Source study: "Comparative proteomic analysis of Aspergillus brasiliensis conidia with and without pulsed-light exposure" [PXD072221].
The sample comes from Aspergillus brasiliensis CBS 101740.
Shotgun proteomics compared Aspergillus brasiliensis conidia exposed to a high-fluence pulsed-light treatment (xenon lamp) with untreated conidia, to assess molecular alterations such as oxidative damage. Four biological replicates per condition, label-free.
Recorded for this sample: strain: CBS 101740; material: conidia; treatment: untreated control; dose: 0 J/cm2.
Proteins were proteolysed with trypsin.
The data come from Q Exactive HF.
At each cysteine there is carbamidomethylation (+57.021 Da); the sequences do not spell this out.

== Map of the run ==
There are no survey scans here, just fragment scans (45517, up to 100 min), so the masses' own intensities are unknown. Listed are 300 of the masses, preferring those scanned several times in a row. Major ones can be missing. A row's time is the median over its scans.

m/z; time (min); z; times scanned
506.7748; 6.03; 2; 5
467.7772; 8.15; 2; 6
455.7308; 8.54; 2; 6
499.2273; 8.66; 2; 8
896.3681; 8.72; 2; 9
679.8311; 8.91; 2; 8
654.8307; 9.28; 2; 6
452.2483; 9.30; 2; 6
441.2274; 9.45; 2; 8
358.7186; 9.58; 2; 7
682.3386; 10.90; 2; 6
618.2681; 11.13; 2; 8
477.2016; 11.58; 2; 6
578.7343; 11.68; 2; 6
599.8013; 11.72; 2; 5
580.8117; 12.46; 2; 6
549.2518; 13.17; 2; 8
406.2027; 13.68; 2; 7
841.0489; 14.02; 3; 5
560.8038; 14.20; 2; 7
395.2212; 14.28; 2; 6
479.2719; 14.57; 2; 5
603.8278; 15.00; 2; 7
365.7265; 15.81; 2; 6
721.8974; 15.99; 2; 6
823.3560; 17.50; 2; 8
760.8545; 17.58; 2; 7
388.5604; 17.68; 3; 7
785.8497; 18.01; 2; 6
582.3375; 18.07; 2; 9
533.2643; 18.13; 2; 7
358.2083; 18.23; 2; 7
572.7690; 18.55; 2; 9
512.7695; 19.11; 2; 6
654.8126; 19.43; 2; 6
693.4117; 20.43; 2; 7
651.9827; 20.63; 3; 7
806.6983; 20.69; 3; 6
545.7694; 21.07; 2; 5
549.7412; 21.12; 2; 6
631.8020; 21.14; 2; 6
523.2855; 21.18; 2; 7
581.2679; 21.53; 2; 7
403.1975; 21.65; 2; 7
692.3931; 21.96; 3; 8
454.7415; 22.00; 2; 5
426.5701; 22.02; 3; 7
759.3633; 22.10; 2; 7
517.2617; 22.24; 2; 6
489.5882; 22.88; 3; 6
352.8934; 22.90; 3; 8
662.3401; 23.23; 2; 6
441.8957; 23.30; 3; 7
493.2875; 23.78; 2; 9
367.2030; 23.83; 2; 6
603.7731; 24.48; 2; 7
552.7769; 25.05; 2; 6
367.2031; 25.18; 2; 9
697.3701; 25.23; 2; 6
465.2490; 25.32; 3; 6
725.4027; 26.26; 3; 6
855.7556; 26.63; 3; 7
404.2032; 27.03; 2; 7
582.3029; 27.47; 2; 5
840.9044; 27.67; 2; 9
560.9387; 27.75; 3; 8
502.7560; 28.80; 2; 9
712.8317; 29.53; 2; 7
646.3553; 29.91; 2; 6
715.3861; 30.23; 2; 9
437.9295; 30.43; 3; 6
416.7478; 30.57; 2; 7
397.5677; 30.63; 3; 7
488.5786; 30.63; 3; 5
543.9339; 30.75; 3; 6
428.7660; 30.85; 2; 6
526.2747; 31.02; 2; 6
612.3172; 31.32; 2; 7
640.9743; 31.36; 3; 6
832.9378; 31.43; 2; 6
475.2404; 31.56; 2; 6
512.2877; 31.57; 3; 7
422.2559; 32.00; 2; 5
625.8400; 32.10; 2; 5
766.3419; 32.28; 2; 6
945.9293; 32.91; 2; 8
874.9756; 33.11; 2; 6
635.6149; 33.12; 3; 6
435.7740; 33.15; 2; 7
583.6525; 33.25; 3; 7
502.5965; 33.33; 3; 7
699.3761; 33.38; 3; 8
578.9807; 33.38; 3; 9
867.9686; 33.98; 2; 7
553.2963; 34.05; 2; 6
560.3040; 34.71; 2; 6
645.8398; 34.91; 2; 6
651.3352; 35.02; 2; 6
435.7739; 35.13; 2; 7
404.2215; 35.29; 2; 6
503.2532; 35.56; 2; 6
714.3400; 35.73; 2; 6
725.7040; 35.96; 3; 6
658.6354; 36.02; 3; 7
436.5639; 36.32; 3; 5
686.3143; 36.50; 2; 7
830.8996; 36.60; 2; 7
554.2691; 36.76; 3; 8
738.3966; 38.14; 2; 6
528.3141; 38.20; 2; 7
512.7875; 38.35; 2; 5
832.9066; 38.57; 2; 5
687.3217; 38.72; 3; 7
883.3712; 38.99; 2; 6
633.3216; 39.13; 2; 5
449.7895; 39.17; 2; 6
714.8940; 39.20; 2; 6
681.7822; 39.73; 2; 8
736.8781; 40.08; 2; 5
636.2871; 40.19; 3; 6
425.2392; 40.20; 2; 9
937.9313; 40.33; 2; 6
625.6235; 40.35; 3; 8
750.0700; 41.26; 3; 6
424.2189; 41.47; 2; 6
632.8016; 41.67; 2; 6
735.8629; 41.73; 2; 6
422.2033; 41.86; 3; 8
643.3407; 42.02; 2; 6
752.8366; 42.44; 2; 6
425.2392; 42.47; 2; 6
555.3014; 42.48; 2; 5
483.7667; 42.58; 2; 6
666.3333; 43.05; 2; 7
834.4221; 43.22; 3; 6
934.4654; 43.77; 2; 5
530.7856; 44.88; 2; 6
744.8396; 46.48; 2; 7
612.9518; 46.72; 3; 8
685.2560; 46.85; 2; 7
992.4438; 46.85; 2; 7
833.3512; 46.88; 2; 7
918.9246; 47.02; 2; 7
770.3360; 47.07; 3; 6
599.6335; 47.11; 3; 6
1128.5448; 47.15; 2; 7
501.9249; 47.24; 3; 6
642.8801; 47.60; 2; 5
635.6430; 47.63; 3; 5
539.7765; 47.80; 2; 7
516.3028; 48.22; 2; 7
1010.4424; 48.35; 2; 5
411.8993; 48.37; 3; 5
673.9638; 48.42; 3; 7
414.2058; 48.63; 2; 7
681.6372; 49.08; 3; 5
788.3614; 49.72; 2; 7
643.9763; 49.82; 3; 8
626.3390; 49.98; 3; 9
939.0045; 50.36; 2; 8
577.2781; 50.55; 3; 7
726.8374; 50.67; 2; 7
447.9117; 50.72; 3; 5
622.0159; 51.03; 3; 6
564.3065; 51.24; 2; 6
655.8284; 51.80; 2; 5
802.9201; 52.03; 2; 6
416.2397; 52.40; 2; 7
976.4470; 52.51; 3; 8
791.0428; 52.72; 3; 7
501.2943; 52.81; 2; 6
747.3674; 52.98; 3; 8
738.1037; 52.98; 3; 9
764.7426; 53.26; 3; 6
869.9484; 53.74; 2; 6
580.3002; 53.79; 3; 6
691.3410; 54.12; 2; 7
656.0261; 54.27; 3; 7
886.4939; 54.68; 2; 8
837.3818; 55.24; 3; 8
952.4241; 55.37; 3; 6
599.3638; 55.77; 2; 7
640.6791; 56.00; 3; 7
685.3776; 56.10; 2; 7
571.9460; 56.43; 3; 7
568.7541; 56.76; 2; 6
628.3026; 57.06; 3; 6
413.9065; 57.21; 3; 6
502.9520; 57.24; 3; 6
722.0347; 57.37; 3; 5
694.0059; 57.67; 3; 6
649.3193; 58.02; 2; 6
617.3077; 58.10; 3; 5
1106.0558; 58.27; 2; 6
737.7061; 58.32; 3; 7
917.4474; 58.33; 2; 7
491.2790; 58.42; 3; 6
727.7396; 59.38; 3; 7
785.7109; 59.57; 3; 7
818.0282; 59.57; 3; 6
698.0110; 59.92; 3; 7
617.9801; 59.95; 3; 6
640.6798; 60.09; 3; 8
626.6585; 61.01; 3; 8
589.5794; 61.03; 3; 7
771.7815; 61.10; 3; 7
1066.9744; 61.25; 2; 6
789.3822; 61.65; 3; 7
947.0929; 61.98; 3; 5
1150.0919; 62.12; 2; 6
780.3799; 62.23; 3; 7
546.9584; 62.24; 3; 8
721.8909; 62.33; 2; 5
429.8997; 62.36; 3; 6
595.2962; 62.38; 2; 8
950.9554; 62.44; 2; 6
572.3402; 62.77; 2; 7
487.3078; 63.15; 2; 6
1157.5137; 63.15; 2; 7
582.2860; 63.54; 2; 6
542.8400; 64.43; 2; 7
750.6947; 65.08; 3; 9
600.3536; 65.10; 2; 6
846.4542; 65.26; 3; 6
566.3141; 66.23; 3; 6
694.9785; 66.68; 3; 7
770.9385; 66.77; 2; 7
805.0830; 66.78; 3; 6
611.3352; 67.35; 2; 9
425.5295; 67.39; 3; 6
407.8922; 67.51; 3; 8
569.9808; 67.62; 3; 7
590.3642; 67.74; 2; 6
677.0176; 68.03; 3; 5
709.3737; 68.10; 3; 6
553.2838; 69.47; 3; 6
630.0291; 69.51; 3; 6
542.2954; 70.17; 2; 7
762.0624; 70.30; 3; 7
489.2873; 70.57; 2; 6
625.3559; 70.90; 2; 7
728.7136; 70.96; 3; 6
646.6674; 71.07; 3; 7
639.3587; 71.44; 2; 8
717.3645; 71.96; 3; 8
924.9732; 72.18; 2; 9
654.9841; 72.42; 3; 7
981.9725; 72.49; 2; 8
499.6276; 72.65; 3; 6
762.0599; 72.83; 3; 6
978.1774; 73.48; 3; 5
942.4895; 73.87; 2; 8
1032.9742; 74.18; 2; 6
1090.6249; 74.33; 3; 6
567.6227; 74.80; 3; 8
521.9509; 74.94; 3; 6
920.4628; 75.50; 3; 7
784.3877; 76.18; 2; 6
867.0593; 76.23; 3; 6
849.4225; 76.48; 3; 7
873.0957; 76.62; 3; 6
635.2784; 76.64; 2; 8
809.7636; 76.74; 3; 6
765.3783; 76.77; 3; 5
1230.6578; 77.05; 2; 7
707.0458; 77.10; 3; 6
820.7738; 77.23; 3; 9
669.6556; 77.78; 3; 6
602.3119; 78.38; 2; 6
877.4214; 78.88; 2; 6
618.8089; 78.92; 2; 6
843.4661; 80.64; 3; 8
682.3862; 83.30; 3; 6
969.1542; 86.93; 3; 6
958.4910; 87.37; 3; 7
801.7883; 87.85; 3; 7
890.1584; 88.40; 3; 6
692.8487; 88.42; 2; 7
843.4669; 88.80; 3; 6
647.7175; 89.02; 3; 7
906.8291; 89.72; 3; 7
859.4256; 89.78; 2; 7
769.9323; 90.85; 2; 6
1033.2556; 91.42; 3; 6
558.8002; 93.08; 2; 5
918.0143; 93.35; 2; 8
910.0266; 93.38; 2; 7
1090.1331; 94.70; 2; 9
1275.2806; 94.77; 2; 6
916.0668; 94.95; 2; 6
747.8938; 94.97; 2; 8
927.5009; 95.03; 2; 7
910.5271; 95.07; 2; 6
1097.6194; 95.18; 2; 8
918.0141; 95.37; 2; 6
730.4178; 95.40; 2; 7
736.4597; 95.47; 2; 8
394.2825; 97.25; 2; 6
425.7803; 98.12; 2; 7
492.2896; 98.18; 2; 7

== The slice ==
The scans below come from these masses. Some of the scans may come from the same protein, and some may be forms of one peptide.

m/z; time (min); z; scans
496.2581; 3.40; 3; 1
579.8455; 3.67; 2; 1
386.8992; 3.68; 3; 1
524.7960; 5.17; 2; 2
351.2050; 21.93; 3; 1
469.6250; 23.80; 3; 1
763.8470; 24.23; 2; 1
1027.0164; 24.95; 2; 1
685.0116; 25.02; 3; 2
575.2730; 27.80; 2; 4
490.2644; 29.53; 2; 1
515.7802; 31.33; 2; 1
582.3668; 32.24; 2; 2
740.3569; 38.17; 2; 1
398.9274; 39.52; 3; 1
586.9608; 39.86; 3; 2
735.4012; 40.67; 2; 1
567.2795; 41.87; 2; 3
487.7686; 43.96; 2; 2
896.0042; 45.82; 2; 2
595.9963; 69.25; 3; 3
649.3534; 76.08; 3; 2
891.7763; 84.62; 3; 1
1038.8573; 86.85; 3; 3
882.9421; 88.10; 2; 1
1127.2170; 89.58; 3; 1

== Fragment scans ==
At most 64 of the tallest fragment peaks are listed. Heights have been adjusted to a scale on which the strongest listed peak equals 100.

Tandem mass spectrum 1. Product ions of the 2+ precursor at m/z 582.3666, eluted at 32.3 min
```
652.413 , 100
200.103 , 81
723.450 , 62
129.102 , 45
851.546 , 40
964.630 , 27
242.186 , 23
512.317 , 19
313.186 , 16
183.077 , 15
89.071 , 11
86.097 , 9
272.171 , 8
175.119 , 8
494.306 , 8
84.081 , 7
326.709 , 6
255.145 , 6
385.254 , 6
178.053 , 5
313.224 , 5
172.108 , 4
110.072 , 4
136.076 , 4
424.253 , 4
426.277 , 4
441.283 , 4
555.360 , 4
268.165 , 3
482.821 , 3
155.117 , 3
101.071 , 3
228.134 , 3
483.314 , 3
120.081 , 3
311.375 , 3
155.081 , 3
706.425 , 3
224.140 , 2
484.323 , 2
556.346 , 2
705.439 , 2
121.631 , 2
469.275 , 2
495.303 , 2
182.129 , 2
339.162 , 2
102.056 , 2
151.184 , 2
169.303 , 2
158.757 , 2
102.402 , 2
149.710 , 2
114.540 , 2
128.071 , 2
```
Match: AQLKAPGILPR, almost certain, 99%
Source protein: ATP synthase subunit alpha (ASPBRDRAFT_43049, A0A1L9UJ47)
Marked peaks: {"immonium K-NH3": 84.081, "immonium L/I": 86.097, "immonium Q": 101.071, "PG internal": 155.081, "a2": 172.108, "y1": 175.119, "b2-NH3": 183.077, "b2": 200.103, "LK internal": 242.186, "y2-NH3": 255.145, "PGI internal": 268.165, "y2": 272.171, "b3": 313.186, "LKA internal": 313.224, "y6²⁺": 326.709, "y3": 385.254, "b4-NH3": 424.253, "y8²⁺": 426.277, "b4": 441.283, "y9²⁺": 482.821, "a5": 484.323, "b5-H2O": 494.306, "b10²⁺": 495.303, "b5": 512.317, "y5": 555.360, "y6": 652.413, "y7-NH3": 706.425, "y7": 723.450, "y8": 851.546, "y9": 964.630}

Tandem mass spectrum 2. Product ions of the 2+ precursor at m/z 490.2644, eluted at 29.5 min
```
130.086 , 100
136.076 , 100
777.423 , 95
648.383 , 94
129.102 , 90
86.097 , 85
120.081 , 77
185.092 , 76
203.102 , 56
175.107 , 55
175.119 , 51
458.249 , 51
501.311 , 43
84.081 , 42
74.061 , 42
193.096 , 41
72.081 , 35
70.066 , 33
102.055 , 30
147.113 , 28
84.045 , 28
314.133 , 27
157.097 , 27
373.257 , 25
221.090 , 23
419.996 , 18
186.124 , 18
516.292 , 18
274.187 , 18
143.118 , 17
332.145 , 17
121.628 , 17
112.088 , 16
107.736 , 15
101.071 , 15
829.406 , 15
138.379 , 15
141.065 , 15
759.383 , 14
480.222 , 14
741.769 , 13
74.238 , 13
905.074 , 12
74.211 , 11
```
Match: TTEFQVVR, almost certain, 99%
Source protein: Phenylalanine--tRNA ligase beta subunit (ASPBRDRAFT_44677, A0A1L9UFR1)
Marked peaks: {"immonium V": 72.081, "a1": 74.061, "immonium E-H2O": 84.045, "immonium Q": 101.071, "immonium E": 102.055, "immonium R-NH3": 112.088, "immonium F": 120.081, "a2": 175.107, "y1": 175.119, "b2-H2O": 185.092, "b2": 203.102, "y2": 274.187, "b3-H2O": 314.133, "b3": 332.145, "y3": 373.257, "y4": 501.311, "y5": 648.383, "y6": 777.423}

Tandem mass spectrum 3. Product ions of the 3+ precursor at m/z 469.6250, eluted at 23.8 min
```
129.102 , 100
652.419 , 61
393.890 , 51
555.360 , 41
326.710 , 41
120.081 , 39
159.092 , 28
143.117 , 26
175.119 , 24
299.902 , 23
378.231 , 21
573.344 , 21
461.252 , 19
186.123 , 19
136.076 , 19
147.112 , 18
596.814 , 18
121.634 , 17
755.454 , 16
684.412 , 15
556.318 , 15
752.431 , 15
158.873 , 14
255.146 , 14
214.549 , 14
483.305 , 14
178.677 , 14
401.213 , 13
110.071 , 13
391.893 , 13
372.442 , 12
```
Against scan 1, the neutral mass is about 243.13 Da heavier. Shared peaks include that scan's y1, y5, y6 and y6²⁺. Moved by the same mass: that scan's b3 to 556.318 (b5 here), b4 to 684.412 (b6 here), b5 to 755.454 (b7 here).
Match: SRAQLKAPGILPR, highly likely, 90%
Source protein: ATP synthase subunit alpha (ASPBRDRAFT_43049, A0A1L9UJ47)
Marked peaks: {"y1": 175.119, "y2-NH3": 255.146, "y6²⁺": 326.710, "b7²⁺": 378.231, "y5": 555.360, "b5": 556.318, "y6": 652.419, "b6": 684.412, "b7": 755.454}

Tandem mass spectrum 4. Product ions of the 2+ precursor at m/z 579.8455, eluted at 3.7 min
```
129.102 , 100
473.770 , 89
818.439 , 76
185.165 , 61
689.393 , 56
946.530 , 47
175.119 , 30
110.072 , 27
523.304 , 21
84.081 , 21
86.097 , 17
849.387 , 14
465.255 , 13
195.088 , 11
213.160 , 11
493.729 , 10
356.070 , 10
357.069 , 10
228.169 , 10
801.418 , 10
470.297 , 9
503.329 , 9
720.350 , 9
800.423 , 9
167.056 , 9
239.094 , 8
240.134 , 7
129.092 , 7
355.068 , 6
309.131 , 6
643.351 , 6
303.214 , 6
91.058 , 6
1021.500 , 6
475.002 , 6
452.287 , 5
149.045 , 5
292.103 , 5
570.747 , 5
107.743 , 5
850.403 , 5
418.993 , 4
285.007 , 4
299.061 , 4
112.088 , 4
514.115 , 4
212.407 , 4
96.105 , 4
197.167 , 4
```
Match: LVKEGETVKR, almost certain, 99%
Source protein: ATP synthase subunit alpha (ASPBRDRAFT_43049, A0A1L9UJ47)
Marked peaks: {"immonium K-NH3": 84.081, "immonium L/I": 86.097, "immonium R-NH3": 112.088, "y1": 175.119, "a2": 185.165, "b2": 213.160, "VK internal": 228.169, "y2": 303.214, "b4-H2O": 452.287, "y8-NH3²⁺": 465.255, "b4": 470.297, "y8²⁺": 473.770, "y4": 503.329, "y9²⁺": 523.304, "y6": 689.393, "y7-H2O": 800.423, "y7-NH3": 801.418, "y7": 818.439, "y8": 946.530}

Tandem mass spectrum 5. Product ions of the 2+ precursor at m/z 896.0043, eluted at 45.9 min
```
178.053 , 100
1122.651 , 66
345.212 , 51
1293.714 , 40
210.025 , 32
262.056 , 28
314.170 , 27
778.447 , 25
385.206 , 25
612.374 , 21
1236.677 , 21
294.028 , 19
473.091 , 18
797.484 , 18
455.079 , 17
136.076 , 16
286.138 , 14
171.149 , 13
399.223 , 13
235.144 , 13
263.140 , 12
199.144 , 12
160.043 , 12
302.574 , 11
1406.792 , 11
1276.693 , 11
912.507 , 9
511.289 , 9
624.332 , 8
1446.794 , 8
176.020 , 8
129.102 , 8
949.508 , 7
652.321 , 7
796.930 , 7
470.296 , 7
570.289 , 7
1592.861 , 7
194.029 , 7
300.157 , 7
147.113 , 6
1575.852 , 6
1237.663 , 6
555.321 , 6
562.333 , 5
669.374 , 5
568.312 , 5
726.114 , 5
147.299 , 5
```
Match: VVDALGNPIDGKGPIPTK, almost certain, 99%
Source protein: ATP synthase subunit alpha (ASPBRDRAFT_43049, A0A1L9UJ47)
Marked peaks: {"y1-H2O": 129.102, "y1": 147.113, "a2": 171.149, "b2": 199.144, "VDA internal": 286.138, "DAL internal": 300.157, "b3": 314.170, "y3": 345.212, "b4": 385.206, "VDAL internal": 399.223, "PIDGK internal": 511.289, "b6": 555.321, "PIDGKG internal": 568.312, "y6": 612.374, "b7-NH3": 652.321, "y16²⁺": 796.930, "y8": 797.484, "y9": 912.507, "y11": 1122.651, "y13-NH3": 1276.693, "y13": 1293.714, "y14": 1406.792, "b15": 1446.794, "y16-NH3": 1575.852, "y16": 1592.861}

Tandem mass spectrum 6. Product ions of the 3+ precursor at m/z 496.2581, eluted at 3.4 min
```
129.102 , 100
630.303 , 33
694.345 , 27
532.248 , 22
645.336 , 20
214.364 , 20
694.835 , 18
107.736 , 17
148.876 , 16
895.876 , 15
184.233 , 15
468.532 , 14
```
Match: VKDNQEKIENNR, highly likely, 90%
Source protein: 26S proteasome regulatory subunit 6A (ASPBRDRAFT_44893, A0A1L9UG72)
Marked peaks: {"y4": 532.248, "y10²⁺": 630.303, "y5": 645.336, "y11²⁺": 694.345}

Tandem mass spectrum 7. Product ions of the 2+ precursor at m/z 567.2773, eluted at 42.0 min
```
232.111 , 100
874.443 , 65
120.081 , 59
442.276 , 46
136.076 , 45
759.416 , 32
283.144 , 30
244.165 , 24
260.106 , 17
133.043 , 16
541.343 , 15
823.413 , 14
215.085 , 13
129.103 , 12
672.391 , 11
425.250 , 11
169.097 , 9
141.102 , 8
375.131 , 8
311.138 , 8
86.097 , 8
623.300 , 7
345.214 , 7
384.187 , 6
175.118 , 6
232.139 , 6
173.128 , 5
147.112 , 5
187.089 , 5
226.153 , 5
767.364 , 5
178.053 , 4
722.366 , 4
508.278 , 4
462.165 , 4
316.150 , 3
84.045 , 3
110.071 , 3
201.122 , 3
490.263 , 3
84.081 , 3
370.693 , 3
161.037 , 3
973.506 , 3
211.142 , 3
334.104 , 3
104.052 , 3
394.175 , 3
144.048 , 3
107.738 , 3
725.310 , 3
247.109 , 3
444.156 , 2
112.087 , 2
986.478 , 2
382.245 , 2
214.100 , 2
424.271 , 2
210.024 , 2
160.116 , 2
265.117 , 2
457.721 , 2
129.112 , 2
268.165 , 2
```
Match: CVDSMVPIGR, almost certain, 99%
Source protein: ATP synthase subunit alpha (ASPBRDRAFT_43049, A0A1L9UJ47)
Marked peaks: {"immonium L/I": 86.097, "immonium M": 104.052, "immonium R-NH3": 112.087, "immonium R": 129.112, "a1": 133.043, "y1": 175.118, "PI internal": 211.142, "a2": 232.111, "y2": 232.139, "b2": 260.106, "PIG internal": 268.165, "DSM internal": 334.104, "b3": 375.131, "y4-NH3": 425.250, "y4": 442.276, "b4-H2O": 444.156, "b4": 462.165, "y5": 541.343, "y6": 672.391, "y7": 759.416, "y8": 874.443, "y9": 973.506}
Probably mixed in: FYTVDYTPK/2 at m/z 567.28, with y1 147.112, y2 244.165, b2 311.138, y3 345.214, y4 508.278, y5 623.300, y6 722.366, y7 823.413, y8 986.478

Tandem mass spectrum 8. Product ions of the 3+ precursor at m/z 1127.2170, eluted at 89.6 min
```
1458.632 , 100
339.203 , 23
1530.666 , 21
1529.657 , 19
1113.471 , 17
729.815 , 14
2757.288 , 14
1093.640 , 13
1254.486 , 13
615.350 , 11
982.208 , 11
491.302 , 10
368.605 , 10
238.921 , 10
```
Match: YSIVVAATASEAAPLQYLAPFTGCAMGEWFR picked at isotope +2, about even, 60% / anything else, about even, 40%
Source protein: ATP synthase subunit alpha (ASPBRDRAFT_43049, A0A1L9UJ47), if the peptide is right
Marked peaks: {"PLQ internal": 339.203, "b6-H2O": 615.350, "y12²⁺": 729.815, "y9": 1113.471, "y12": 1458.632, "y13": 1529.657, "y13 13C": 1530.666}

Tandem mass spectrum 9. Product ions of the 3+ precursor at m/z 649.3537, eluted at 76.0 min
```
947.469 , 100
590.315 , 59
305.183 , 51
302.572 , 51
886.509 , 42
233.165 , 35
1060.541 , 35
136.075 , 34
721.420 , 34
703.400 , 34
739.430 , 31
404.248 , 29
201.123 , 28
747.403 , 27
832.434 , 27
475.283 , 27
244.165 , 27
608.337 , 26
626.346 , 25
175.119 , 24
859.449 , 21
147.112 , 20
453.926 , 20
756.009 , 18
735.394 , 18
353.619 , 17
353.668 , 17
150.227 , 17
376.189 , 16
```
Match: EKAPSIIFIDELDAVGTK, almost certain, 99%
Source protein: 26S proteasome regulatory subunit 6A (ASPBRDRAFT_44893, A0A1L9UG72)
Marked peaks: {"y1": 147.112, "SI internal": 201.123, "y3": 305.183, "y4": 404.248, "y5": 475.283, "y6": 590.315, "b6-H2O": 608.337, "b6": 626.346, "y7": 703.400, "b7-H2O": 721.420, "b7": 739.430, "y8": 832.434, "b8": 886.509, "y9": 947.469, "y10": 1060.541}

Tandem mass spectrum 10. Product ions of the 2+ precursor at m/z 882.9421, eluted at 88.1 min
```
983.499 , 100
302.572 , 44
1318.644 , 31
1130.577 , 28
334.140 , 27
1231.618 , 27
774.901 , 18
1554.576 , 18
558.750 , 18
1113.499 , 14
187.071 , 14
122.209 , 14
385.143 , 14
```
Match: EGFLSTFPFGAFAFAR, highly likely, 90%
Source protein: Glucose-methanol-choline oxidoreductase N-terminal domain-containing protein (ASPBRDRAFT_42411, A0A1L9UM00)
Marked peaks: {"b2": 187.071, "b3": 334.140, "y9": 983.499, "y10": 1130.577, "y11": 1231.618, "y12": 1318.644}

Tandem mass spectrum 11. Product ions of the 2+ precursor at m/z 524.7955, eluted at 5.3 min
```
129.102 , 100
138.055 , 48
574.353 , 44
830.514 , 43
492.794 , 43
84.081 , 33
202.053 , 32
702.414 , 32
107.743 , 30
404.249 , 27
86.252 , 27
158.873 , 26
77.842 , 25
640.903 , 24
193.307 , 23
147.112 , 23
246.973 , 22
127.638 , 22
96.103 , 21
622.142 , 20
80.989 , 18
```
Match: AM[Oxidation]KQVAGSLK, almost certain, 99%
Source protein: ATP synthase subunit alpha (ASPBRDRAFT_43049, A0A1L9UJ47)
Marked peaks: {"immonium K-NH3": 84.081, "y1-H2O": 129.102, "y1": 147.112, "y4": 404.249, "prec-CH4SO²⁺": 492.794, "y6": 574.353, "y7": 702.414, "y8": 830.514}

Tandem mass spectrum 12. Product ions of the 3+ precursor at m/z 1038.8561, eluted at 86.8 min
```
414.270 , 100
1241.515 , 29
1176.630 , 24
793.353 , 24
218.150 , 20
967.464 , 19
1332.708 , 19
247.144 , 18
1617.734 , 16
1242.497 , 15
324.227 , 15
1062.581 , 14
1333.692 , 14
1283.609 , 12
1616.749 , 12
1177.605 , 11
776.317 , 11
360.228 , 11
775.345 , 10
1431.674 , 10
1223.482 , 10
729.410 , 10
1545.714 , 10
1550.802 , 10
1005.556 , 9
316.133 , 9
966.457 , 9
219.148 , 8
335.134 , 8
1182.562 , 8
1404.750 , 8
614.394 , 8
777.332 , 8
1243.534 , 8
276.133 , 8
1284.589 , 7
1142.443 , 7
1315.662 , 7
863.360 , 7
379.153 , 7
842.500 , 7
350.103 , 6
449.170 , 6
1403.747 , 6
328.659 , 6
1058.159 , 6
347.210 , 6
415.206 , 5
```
Match: QYSPM[Oxidation]AVSDM[Oxidation]VPLIFAGVNGYLDSIPVAK, almost certain, 99%
Source protein: ATP synthase subunit alpha (ASPBRDRAFT_43049, A0A1L9UJ47)
Marked peaks: {"y2": 218.150, "FAG internal": 276.133, "PM[Oxidation]A internal": 316.133, "PLI internal": 324.227, "NGY internal": 335.134, "SDM[Oxidation] internal": 350.103, "y4": 414.270, "VSDM[Oxidation] internal": 449.170, "y6": 614.394, "y7": 729.410, "b7-H2O": 775.345, "b7-NH3": 776.317, "b7": 793.353, "y8": 842.500, "b8-NH3": 863.360, "y9": 1005.556, "y10": 1062.581, "b10": 1142.443, "y11": 1176.630, "b11": 1241.515, "y13": 1332.708, "y14": 1403.747, "y14 13C": 1404.750, "y15": 1550.802}

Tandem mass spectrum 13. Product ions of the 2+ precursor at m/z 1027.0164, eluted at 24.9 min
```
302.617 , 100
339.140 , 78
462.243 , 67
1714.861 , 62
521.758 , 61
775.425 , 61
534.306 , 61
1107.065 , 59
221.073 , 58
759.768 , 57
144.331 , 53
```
Match: SNHPEIQETIEKEGQVSK, about even, 60% / anything else, about even, 40%
Source protein: ATP synthase subunit alpha (ASPBRDRAFT_43049, A0A1L9UJ47), if the peptide is right
Marked peaks: {"b3": 339.140, "y7": 775.425, "y15": 1714.861}

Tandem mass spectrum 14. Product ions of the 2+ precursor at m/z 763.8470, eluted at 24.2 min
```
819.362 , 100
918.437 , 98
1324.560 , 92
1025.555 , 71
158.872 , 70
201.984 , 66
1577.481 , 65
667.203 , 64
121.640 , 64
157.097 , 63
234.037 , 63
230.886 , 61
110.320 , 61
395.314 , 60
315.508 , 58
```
Match: TTSGDFVTNEYHR, about even, 60% / anything else, about even, 40%
Source protein: Glucose-methanol-choline oxidoreductase N-terminal domain-containing protein (ASPBRDRAFT_42411, A0A1L9UM00), if the peptide is right
Marked peaks: {"y6": 819.362, "y7": 918.437}

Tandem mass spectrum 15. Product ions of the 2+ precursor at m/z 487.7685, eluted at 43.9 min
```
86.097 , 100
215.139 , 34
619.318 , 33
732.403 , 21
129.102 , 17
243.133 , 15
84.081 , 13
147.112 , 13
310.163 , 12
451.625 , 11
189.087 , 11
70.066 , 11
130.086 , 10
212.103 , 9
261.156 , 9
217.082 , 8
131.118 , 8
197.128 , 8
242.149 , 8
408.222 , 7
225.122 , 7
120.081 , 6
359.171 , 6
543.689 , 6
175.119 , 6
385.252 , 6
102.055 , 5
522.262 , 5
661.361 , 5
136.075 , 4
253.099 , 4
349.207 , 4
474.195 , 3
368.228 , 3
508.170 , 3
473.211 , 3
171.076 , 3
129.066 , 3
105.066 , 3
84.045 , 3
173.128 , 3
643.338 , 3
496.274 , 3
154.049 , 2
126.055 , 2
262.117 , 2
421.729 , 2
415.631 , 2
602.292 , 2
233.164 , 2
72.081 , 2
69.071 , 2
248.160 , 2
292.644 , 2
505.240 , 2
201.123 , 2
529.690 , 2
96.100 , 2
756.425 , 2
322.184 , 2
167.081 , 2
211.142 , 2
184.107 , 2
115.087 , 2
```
Match: EIIPNFNK, almost certain, 99%
Source protein: ATP synthase subunit alpha (ASPBRDRAFT_43049, A0A1L9UJ47)
Marked peaks: {"immonium P": 70.066, "immonium E-H2O": 84.045, "immonium K-NH3": 84.081, "immonium L/I": 86.097, "a1": 102.055, "immonium F": 120.081, "y1-H2O": 129.102, "y1-NH3": 130.086, "y1": 147.112, "PN-CO internal": 184.107, "IP internal": 211.142, "PN internal": 212.103, "a2": 215.139, "b2-H2O": 225.122, "b2": 243.133, "y2": 261.156, "NF internal": 262.117, "y5²⁺": 310.163, "PNF internal": 359.171, "y3": 408.222, "PNFN internal": 473.211, "y4-NH3": 505.240, "y4": 522.262, "y5-NH3": 602.292, "y5": 619.318, "y6": 732.403}

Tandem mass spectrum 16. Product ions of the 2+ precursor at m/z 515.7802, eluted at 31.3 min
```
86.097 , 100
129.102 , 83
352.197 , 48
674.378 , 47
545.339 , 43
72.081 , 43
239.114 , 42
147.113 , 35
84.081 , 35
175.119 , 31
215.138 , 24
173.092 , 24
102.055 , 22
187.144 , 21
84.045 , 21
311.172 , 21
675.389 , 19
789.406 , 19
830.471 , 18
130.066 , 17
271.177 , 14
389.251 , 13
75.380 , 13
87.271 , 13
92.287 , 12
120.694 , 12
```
Match: EAGVEGVTIR, highly likely, 90%
Source protein: S-formylglutathione hydrolase (ASPBRDRAFT_206366, A0A1L9UL23)
Marked peaks: {"immonium V": 72.081, "immonium E-H2O": 84.045, "immonium L/I": 86.097, "a1": 102.055, "a2": 173.092, "y1": 175.119, "TI-CO internal": 187.144, "TI internal": 215.138, "y2-NH3": 271.177, "y3": 389.251, "y5": 545.339, "y6": 674.378, "y8": 830.471}

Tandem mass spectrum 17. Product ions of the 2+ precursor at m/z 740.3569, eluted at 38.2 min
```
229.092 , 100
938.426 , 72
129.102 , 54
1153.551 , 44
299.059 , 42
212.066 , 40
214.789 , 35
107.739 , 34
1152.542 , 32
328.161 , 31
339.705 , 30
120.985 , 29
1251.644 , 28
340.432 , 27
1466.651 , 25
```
Match: NNVTIMTDTTVDR, highly likely, 90%
Source protein: Glucose-methanol-choline oxidoreductase N-terminal domain-containing protein (ASPBRDRAFT_42411, A0A1L9UM00)
Marked peaks: {"b2-NH3": 212.066, "b2": 229.092, "b3": 328.161, "y8": 938.426, "y10": 1152.542, "y10 13C": 1153.551, "y11": 1251.644}

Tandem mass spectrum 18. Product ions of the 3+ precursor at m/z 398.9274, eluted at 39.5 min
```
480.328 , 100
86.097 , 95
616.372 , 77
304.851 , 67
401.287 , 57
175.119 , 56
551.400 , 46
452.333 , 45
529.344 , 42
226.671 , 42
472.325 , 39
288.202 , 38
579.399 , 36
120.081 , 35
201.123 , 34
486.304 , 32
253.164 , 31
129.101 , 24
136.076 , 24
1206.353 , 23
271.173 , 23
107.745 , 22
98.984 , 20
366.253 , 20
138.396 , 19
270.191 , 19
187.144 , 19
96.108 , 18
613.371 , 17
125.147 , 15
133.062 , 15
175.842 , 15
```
Match: IRPLVSGAILR, almost certain, 99%
Source protein: Phenylalanine--tRNA ligase beta subunit (ASPBRDRAFT_44677, A0A1L9UFR1)
Marked peaks: {"immonium L/I": 86.097, "y1": 175.119, "b2-NH3": 253.164, "b2": 270.191, "y2-NH3": 271.173, "y2": 288.202, "y3": 401.287, "a4": 452.333, "y4": 472.325, "b4": 480.328, "y5": 529.344, "a5": 551.400, "b5": 579.399, "y6": 616.372}

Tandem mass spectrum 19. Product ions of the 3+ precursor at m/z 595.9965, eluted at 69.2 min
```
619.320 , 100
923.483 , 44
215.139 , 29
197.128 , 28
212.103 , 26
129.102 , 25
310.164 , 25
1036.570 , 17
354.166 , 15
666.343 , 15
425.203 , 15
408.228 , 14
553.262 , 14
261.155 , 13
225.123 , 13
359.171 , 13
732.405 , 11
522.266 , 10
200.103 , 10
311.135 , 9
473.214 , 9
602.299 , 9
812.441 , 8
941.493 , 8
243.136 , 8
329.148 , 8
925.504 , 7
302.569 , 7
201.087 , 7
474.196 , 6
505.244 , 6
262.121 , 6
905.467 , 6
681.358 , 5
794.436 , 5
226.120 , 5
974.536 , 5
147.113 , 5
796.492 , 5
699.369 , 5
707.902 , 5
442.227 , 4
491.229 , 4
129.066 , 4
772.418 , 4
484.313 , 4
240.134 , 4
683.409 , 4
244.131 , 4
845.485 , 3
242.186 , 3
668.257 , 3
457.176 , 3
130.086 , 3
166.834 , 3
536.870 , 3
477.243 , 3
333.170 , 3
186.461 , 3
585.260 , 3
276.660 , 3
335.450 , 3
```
Against scan 15, this peptide measures about 811.45 Da heavier. The peaks in common include scan 15's b2, y1, y2, y3, y4, y5, y5²⁺ and y6.
Match: ELEAQLKEIIPNFNK, almost certain, 98%
Source protein: ATP synthase subunit alpha (ASPBRDRAFT_43049, A0A1L9UJ47)
Marked peaks: {"y1-H2O": 129.102, "y1-NH3": 130.086, "y1": 147.113, "AQ internal": 200.103, "EA internal": 201.087, "PN internal": 212.103, "a2": 215.139, "b2-H2O": 225.123, "LK internal": 242.186, "b2": 243.136, "y2-NH3": 244.131, "y2": 261.155, "NF internal": 262.121, "y5²⁺": 310.164, "EAQ-H2O internal": 311.135, "EAQ internal": 329.148, "b3-H2O": 354.166, "PNF internal": 359.171, "y3": 408.228, "b4-H2O": 425.203, "LEAQ internal": 442.227, "PNFN internal": 473.214, "LKEI internal": 484.313, "y4-NH3": 505.244, "y4": 522.266, "b5-H2O": 553.262, "y5-NH3": 602.299, "y5": 619.320, "b6-H2O": 666.343, "b12-NH3²⁺": 681.358, "y12²⁺": 707.902, "y6": 732.405, "y13²⁺": 772.418, "b7-H2O": 794.436, "b7": 812.441, "y7": 845.485, "b8-H2O": 923.483, "b8": 941.493, "y8": 974.536, "b9-H2O": 1036.570}

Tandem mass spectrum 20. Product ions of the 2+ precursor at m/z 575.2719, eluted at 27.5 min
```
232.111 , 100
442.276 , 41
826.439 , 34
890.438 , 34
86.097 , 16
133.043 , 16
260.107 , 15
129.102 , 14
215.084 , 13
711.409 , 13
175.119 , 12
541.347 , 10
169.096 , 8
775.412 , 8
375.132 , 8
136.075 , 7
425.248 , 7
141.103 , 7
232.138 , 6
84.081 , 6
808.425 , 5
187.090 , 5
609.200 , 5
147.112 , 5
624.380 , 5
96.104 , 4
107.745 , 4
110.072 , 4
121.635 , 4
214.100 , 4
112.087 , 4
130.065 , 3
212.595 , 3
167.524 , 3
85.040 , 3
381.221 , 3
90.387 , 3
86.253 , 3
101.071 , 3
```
Relative to scan 7, this peptide measures about 15.99 Da heavier. Recurring here: scan 7's b2, b3, y1, y2, y4 and y5. Shifted by that mass: scan 7's y7 to 775.412, y8 to 890.438.
Match: CVDSM[Oxidation]VPIGR, almost certain, 99%
Source protein: ATP synthase subunit alpha (ASPBRDRAFT_43049, A0A1L9UJ47)
Marked peaks: {"immonium L/I": 86.097, "immonium R-NH3": 112.087, "a1": 133.043, "y1": 175.119, "a2": 232.111, "y2": 232.138, "b2": 260.107, "b3": 375.132, "y4-NH3": 425.248, "y4": 442.276, "y5": 541.347, "b5": 609.200, "y6-CH4SO": 624.380, "y7-CH4SO": 711.409, "y7": 775.412, "y8-CH4SO": 826.439, "y8": 890.438}

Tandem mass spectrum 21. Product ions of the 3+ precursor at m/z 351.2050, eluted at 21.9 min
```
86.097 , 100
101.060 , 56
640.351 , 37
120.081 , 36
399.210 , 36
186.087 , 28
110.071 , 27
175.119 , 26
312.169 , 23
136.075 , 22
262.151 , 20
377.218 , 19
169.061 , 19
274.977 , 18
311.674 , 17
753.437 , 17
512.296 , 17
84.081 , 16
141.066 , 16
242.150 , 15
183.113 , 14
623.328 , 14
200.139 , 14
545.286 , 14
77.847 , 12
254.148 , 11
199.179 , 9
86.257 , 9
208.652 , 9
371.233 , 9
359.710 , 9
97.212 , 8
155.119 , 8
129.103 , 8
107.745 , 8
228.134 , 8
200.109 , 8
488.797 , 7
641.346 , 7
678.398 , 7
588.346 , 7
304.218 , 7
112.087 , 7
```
Match: ANILQIHSR, almost certain, 99%
Source protein: 26S proteasome regulatory subunit 6A (ASPBRDRAFT_44893, A0A1L9UG72)
Marked peaks: {"immonium L/I": 86.097, "immonium H": 110.071, "immonium R-NH3": 112.087, "b2-NH3": 169.061, "y1": 175.119, "b2": 186.087, "y3²⁺": 200.109, "NI-CO internal": 200.139, "NI internal": 228.134, "LQ internal": 242.150, "y2": 262.151, "y5-H2O²⁺": 311.674, "y5-NH3²⁺": 312.169, "y6²⁺": 377.218, "y3": 399.210, "y4": 512.296, "y5-NH3": 623.328, "y5": 640.351, "y6": 753.437}

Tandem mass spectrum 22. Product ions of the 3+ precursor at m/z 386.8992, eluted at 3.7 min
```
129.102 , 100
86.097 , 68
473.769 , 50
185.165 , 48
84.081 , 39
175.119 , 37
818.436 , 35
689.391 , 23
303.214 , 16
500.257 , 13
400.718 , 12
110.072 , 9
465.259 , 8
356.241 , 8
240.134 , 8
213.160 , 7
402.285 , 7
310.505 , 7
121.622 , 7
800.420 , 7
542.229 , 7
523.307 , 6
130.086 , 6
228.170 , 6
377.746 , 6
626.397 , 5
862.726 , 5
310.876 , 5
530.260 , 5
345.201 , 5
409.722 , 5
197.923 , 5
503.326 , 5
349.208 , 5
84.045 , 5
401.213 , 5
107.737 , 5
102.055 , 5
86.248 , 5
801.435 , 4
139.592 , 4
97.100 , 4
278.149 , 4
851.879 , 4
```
The same neutral mass as scan 4, at another charge and at about the same time. Recurring here: that scan's b2, y1, y2, y4, y6, y7, y8²⁺ and y9²⁺.
Match: LVKEGETVKR, almost certain, 99%
Source protein: ATP synthase subunit alpha (ASPBRDRAFT_43049, A0A1L9UJ47)
Marked peaks: {"immonium E-H2O": 84.045, "immonium K-NH3": 84.081, "immonium L/I": 86.097, "immonium E": 102.055, "y1": 175.119, "a2": 185.165, "b2": 213.160, "VK internal": 228.170, "y2": 303.214, "y6²⁺": 345.201, "y7-H2O²⁺": 400.718, "y3": 402.285, "y7²⁺": 409.722, "y8-NH3²⁺": 465.259, "y8²⁺": 473.769, "y4": 503.326, "y9²⁺": 523.307, "y6": 689.391, "y7-H2O": 800.420, "y7": 818.436}

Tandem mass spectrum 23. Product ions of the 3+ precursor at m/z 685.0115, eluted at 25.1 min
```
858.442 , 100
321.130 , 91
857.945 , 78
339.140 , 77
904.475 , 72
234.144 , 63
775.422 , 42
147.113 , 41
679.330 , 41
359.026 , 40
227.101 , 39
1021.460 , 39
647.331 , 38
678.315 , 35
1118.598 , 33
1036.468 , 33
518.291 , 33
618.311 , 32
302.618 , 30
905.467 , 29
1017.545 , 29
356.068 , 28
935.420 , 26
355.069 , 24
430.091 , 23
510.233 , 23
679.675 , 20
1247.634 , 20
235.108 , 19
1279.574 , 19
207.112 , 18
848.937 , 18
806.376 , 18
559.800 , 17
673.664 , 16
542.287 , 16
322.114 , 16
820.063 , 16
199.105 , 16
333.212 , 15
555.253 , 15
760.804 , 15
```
Match: SNHPEIQETIEKEGQVSK, almost certain, 99%
Source protein: ATP synthase subunit alpha (ASPBRDRAFT_43049, A0A1L9UJ47)
Marked peaks: {"y1": 147.113, "PE-CO internal": 199.105, "PE internal": 227.101, "y2": 234.144, "b3-H2O": 321.130, "b3-NH3": 322.114, "y3": 333.212, "b3": 339.140, "b9-NH3²⁺": 510.233, "y5": 518.291, "y10²⁺": 559.800, "y6": 647.331, "b6": 678.315, "prec-NH3³⁺": 679.330, "y7": 775.422, "b7": 806.376, "y15-H2O²⁺": 848.937, "y15²⁺": 857.945, "y15²⁺ 13C": 858.442, "y8": 904.475, "b8": 935.420, "y9": 1017.545, "b9": 1036.468, "y10": 1118.598, "y11": 1247.634}

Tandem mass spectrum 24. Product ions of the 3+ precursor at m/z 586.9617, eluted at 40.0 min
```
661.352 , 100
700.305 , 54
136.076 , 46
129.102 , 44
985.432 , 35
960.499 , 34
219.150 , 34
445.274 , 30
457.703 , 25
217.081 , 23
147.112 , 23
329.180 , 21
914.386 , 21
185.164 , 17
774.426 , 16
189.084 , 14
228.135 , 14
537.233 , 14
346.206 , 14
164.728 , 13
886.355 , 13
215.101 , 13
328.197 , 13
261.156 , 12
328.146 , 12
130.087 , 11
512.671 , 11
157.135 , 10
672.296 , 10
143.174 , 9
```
Match: VGHENYVDAISEVQAK, almost certain, 99%
Source protein: 26S proteasome regulatory subunit 6A (ASPBRDRAFT_44893, A0A1L9UG72)
Marked peaks: {"a2": 129.102, "y1-NH3": 130.087, "immonium Y": 136.076, "y1": 147.112, "SE-CO internal": 189.084, "VD internal": 215.101, "SE internal": 217.081, "y3-H2O": 328.197, "y3-NH3": 329.180, "y3": 346.206, "y4": 445.274, "b8²⁺": 457.703, "b5": 537.233, "y6": 661.352, "b6": 700.305, "y7": 774.426, "b8": 914.386, "y9": 960.499, "b9": 985.432}

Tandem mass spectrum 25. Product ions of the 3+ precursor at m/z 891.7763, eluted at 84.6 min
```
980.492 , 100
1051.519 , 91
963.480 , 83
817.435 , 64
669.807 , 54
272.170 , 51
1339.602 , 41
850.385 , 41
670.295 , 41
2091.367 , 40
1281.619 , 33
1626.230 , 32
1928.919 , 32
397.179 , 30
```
Match: ADVLHQADIMEDVAIAYGFNNLPR picked at isotope +1, highly likely, 90%
Source protein: Phenylalanine--tRNA ligase beta subunit (ASPBRDRAFT_44677, A0A1L9UFR1)
Marked peaks: {"y2": 272.170, "b12²⁺": 669.807, "y7": 817.435, "b8": 850.385, "b9": 963.480, "y8": 980.492, "y9": 1051.519}

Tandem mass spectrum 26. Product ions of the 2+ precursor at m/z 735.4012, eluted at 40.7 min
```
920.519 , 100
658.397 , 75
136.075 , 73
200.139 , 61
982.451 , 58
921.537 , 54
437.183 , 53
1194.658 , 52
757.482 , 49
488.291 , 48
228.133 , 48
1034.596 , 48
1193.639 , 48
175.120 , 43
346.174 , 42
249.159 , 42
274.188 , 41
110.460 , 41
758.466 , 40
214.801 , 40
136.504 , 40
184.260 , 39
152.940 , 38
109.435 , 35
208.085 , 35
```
Match: LYCIYVAVGQKR, almost certain, 99%
Source protein: ATP synthase subunit alpha (ASPBRDRAFT_43049, A0A1L9UJ47)
Marked peaks: {"immonium Y": 136.075, "y1": 175.120, "AVG internal": 228.133, "a2": 249.159, "b3": 437.183, "y4": 488.291, "y6": 658.397, "y8": 920.519, "y10": 1193.639}

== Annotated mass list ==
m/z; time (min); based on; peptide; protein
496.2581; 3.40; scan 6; VKDNQEKIENNR; 26S proteasome regulatory subunit 6A (A0A1L9UG72)
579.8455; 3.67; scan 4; LVKEGETVKR; ATP synthase subunit alpha (A0A1L9UJ47)
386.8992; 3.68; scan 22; LVKEGETVKR; ATP synthase subunit alpha (A0A1L9UJ47)
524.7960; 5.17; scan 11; AM[Oxidation]KQVAGSLK; ATP synthase subunit alpha (A0A1L9UJ47)
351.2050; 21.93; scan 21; ANILQIHSR; 26S proteasome regulatory subunit 6A (A0A1L9UG72)
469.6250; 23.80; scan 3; SRAQLKAPGILPR; ATP synthase subunit alpha (A0A1L9UJ47)
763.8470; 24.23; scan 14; TTSGDFVTNEYHR (uncertain); Glucose-methanol-choline oxidoreductase N-terminal domain-containing protein (A0A1L9UM00), if the peptide is right
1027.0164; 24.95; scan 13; SNHPEIQETIEKEGQVSK (uncertain); ATP synthase subunit alpha (A0A1L9UJ47), if the peptide is right
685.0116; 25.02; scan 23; SNHPEIQETIEKEGQVSK; ATP synthase subunit alpha (A0A1L9UJ47)
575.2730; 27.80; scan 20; CVDSM[Oxidation]VPIGR; ATP synthase subunit alpha (A0A1L9UJ47)
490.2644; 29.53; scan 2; TTEFQVVR; Phenylalanine--tRNA ligase beta subunit (A0A1L9UFR1)
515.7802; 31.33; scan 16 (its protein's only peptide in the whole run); EAGVEGVTIR; S-formylglutathione hydrolase (A0A1L9UL23) (rests on one peptide)
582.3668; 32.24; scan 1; AQLKAPGILPR; ATP synthase subunit alpha (A0A1L9UJ47)
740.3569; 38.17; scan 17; NNVTIMTDTTVDR; Glucose-methanol-choline oxidoreductase N-terminal domain-containing protein (A0A1L9UM00)
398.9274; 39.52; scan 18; IRPLVSGAILR; Phenylalanine--tRNA ligase beta subunit (A0A1L9UFR1)
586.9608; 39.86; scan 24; VGHENYVDAISEVQAK; 26S proteasome regulatory subunit 6A (A0A1L9UG72)
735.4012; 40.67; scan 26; LYCIYVAVGQKR; ATP synthase subunit alpha (A0A1L9UJ47)
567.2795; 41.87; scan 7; CVDSMVPIGR; ATP synthase subunit alpha (A0A1L9UJ47)
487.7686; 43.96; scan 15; EIIPNFNK; ATP synthase subunit alpha (A0A1L9UJ47)
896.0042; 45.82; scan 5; VVDALGNPIDGKGPIPTK; ATP synthase subunit alpha (A0A1L9UJ47)
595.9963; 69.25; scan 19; ELEAQLKEIIPNFNK; ATP synthase subunit alpha (A0A1L9UJ47)
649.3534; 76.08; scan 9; EKAPSIIFIDELDAVGTK; 26S proteasome regulatory subunit 6A (A0A1L9UG72)
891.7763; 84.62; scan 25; ADVLHQADIMEDVAIAYGFNNLPR picked at isotope +1; Phenylalanine--tRNA ligase beta subunit (A0A1L9UFR1)
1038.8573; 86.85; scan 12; QYSPM[Oxidation]AVSDM[Oxidation]VPLIFAGVNGYLDSIPVAK; ATP synthase subunit alpha (A0A1L9UJ47)
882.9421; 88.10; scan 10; EGFLSTFPFGAFAFAR; Glucose-methanol-choline oxidoreductase N-terminal domain-containing protein (A0A1L9UM00)
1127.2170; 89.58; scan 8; YSIVVAATASEAAPLQYLAPFTGCAMGEWFR picked at isotope +2 (uncertain); ATP synthase subunit alpha (A0A1L9UJ47), if the peptide is right

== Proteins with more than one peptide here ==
- Scans 1, 3, 4, 5, 7, 11, 12, 15, 19, 20, 22, 23 and 26: 11 peptides of ATP synthase subunit alpha (ASPBRDRAFT_43049, A0A1L9UJ47). These scans cover residues 38-47, 64-81, 84-96, 109-118, 156-167, 339-348, 389-417 and 431-463 of its 467 residues. Scans 8 and 13 may belong here too.
- Scans 2, 18 and 25: 3 peptides of Phenylalanine--tRNA ligase beta subunit (ASPBRDRAFT_44677, A0A1L9UFR1). These scans cover residues 111-121, 352-375 and 441-448 of its 600 residues.
- Scans 6, 9, 21 and 24: 4 peptides of 26S proteasome regulatory subunit 6A (ASPBRDRAFT_44893, A0A1L9UG72). These scans cover residues 96-107, 301-318, 387-395 and 439-454 of its 464 residues.
- Scans 10 and 17: 2 peptides of Glucose-methanol-choline oxidoreductase N-terminal domain-containing protein (ASPBRDRAFT_42411, A0A1L9UM00). These scans cover residues 211-223 and 338-353 of its 579 residues. Scan 14 may belong here too.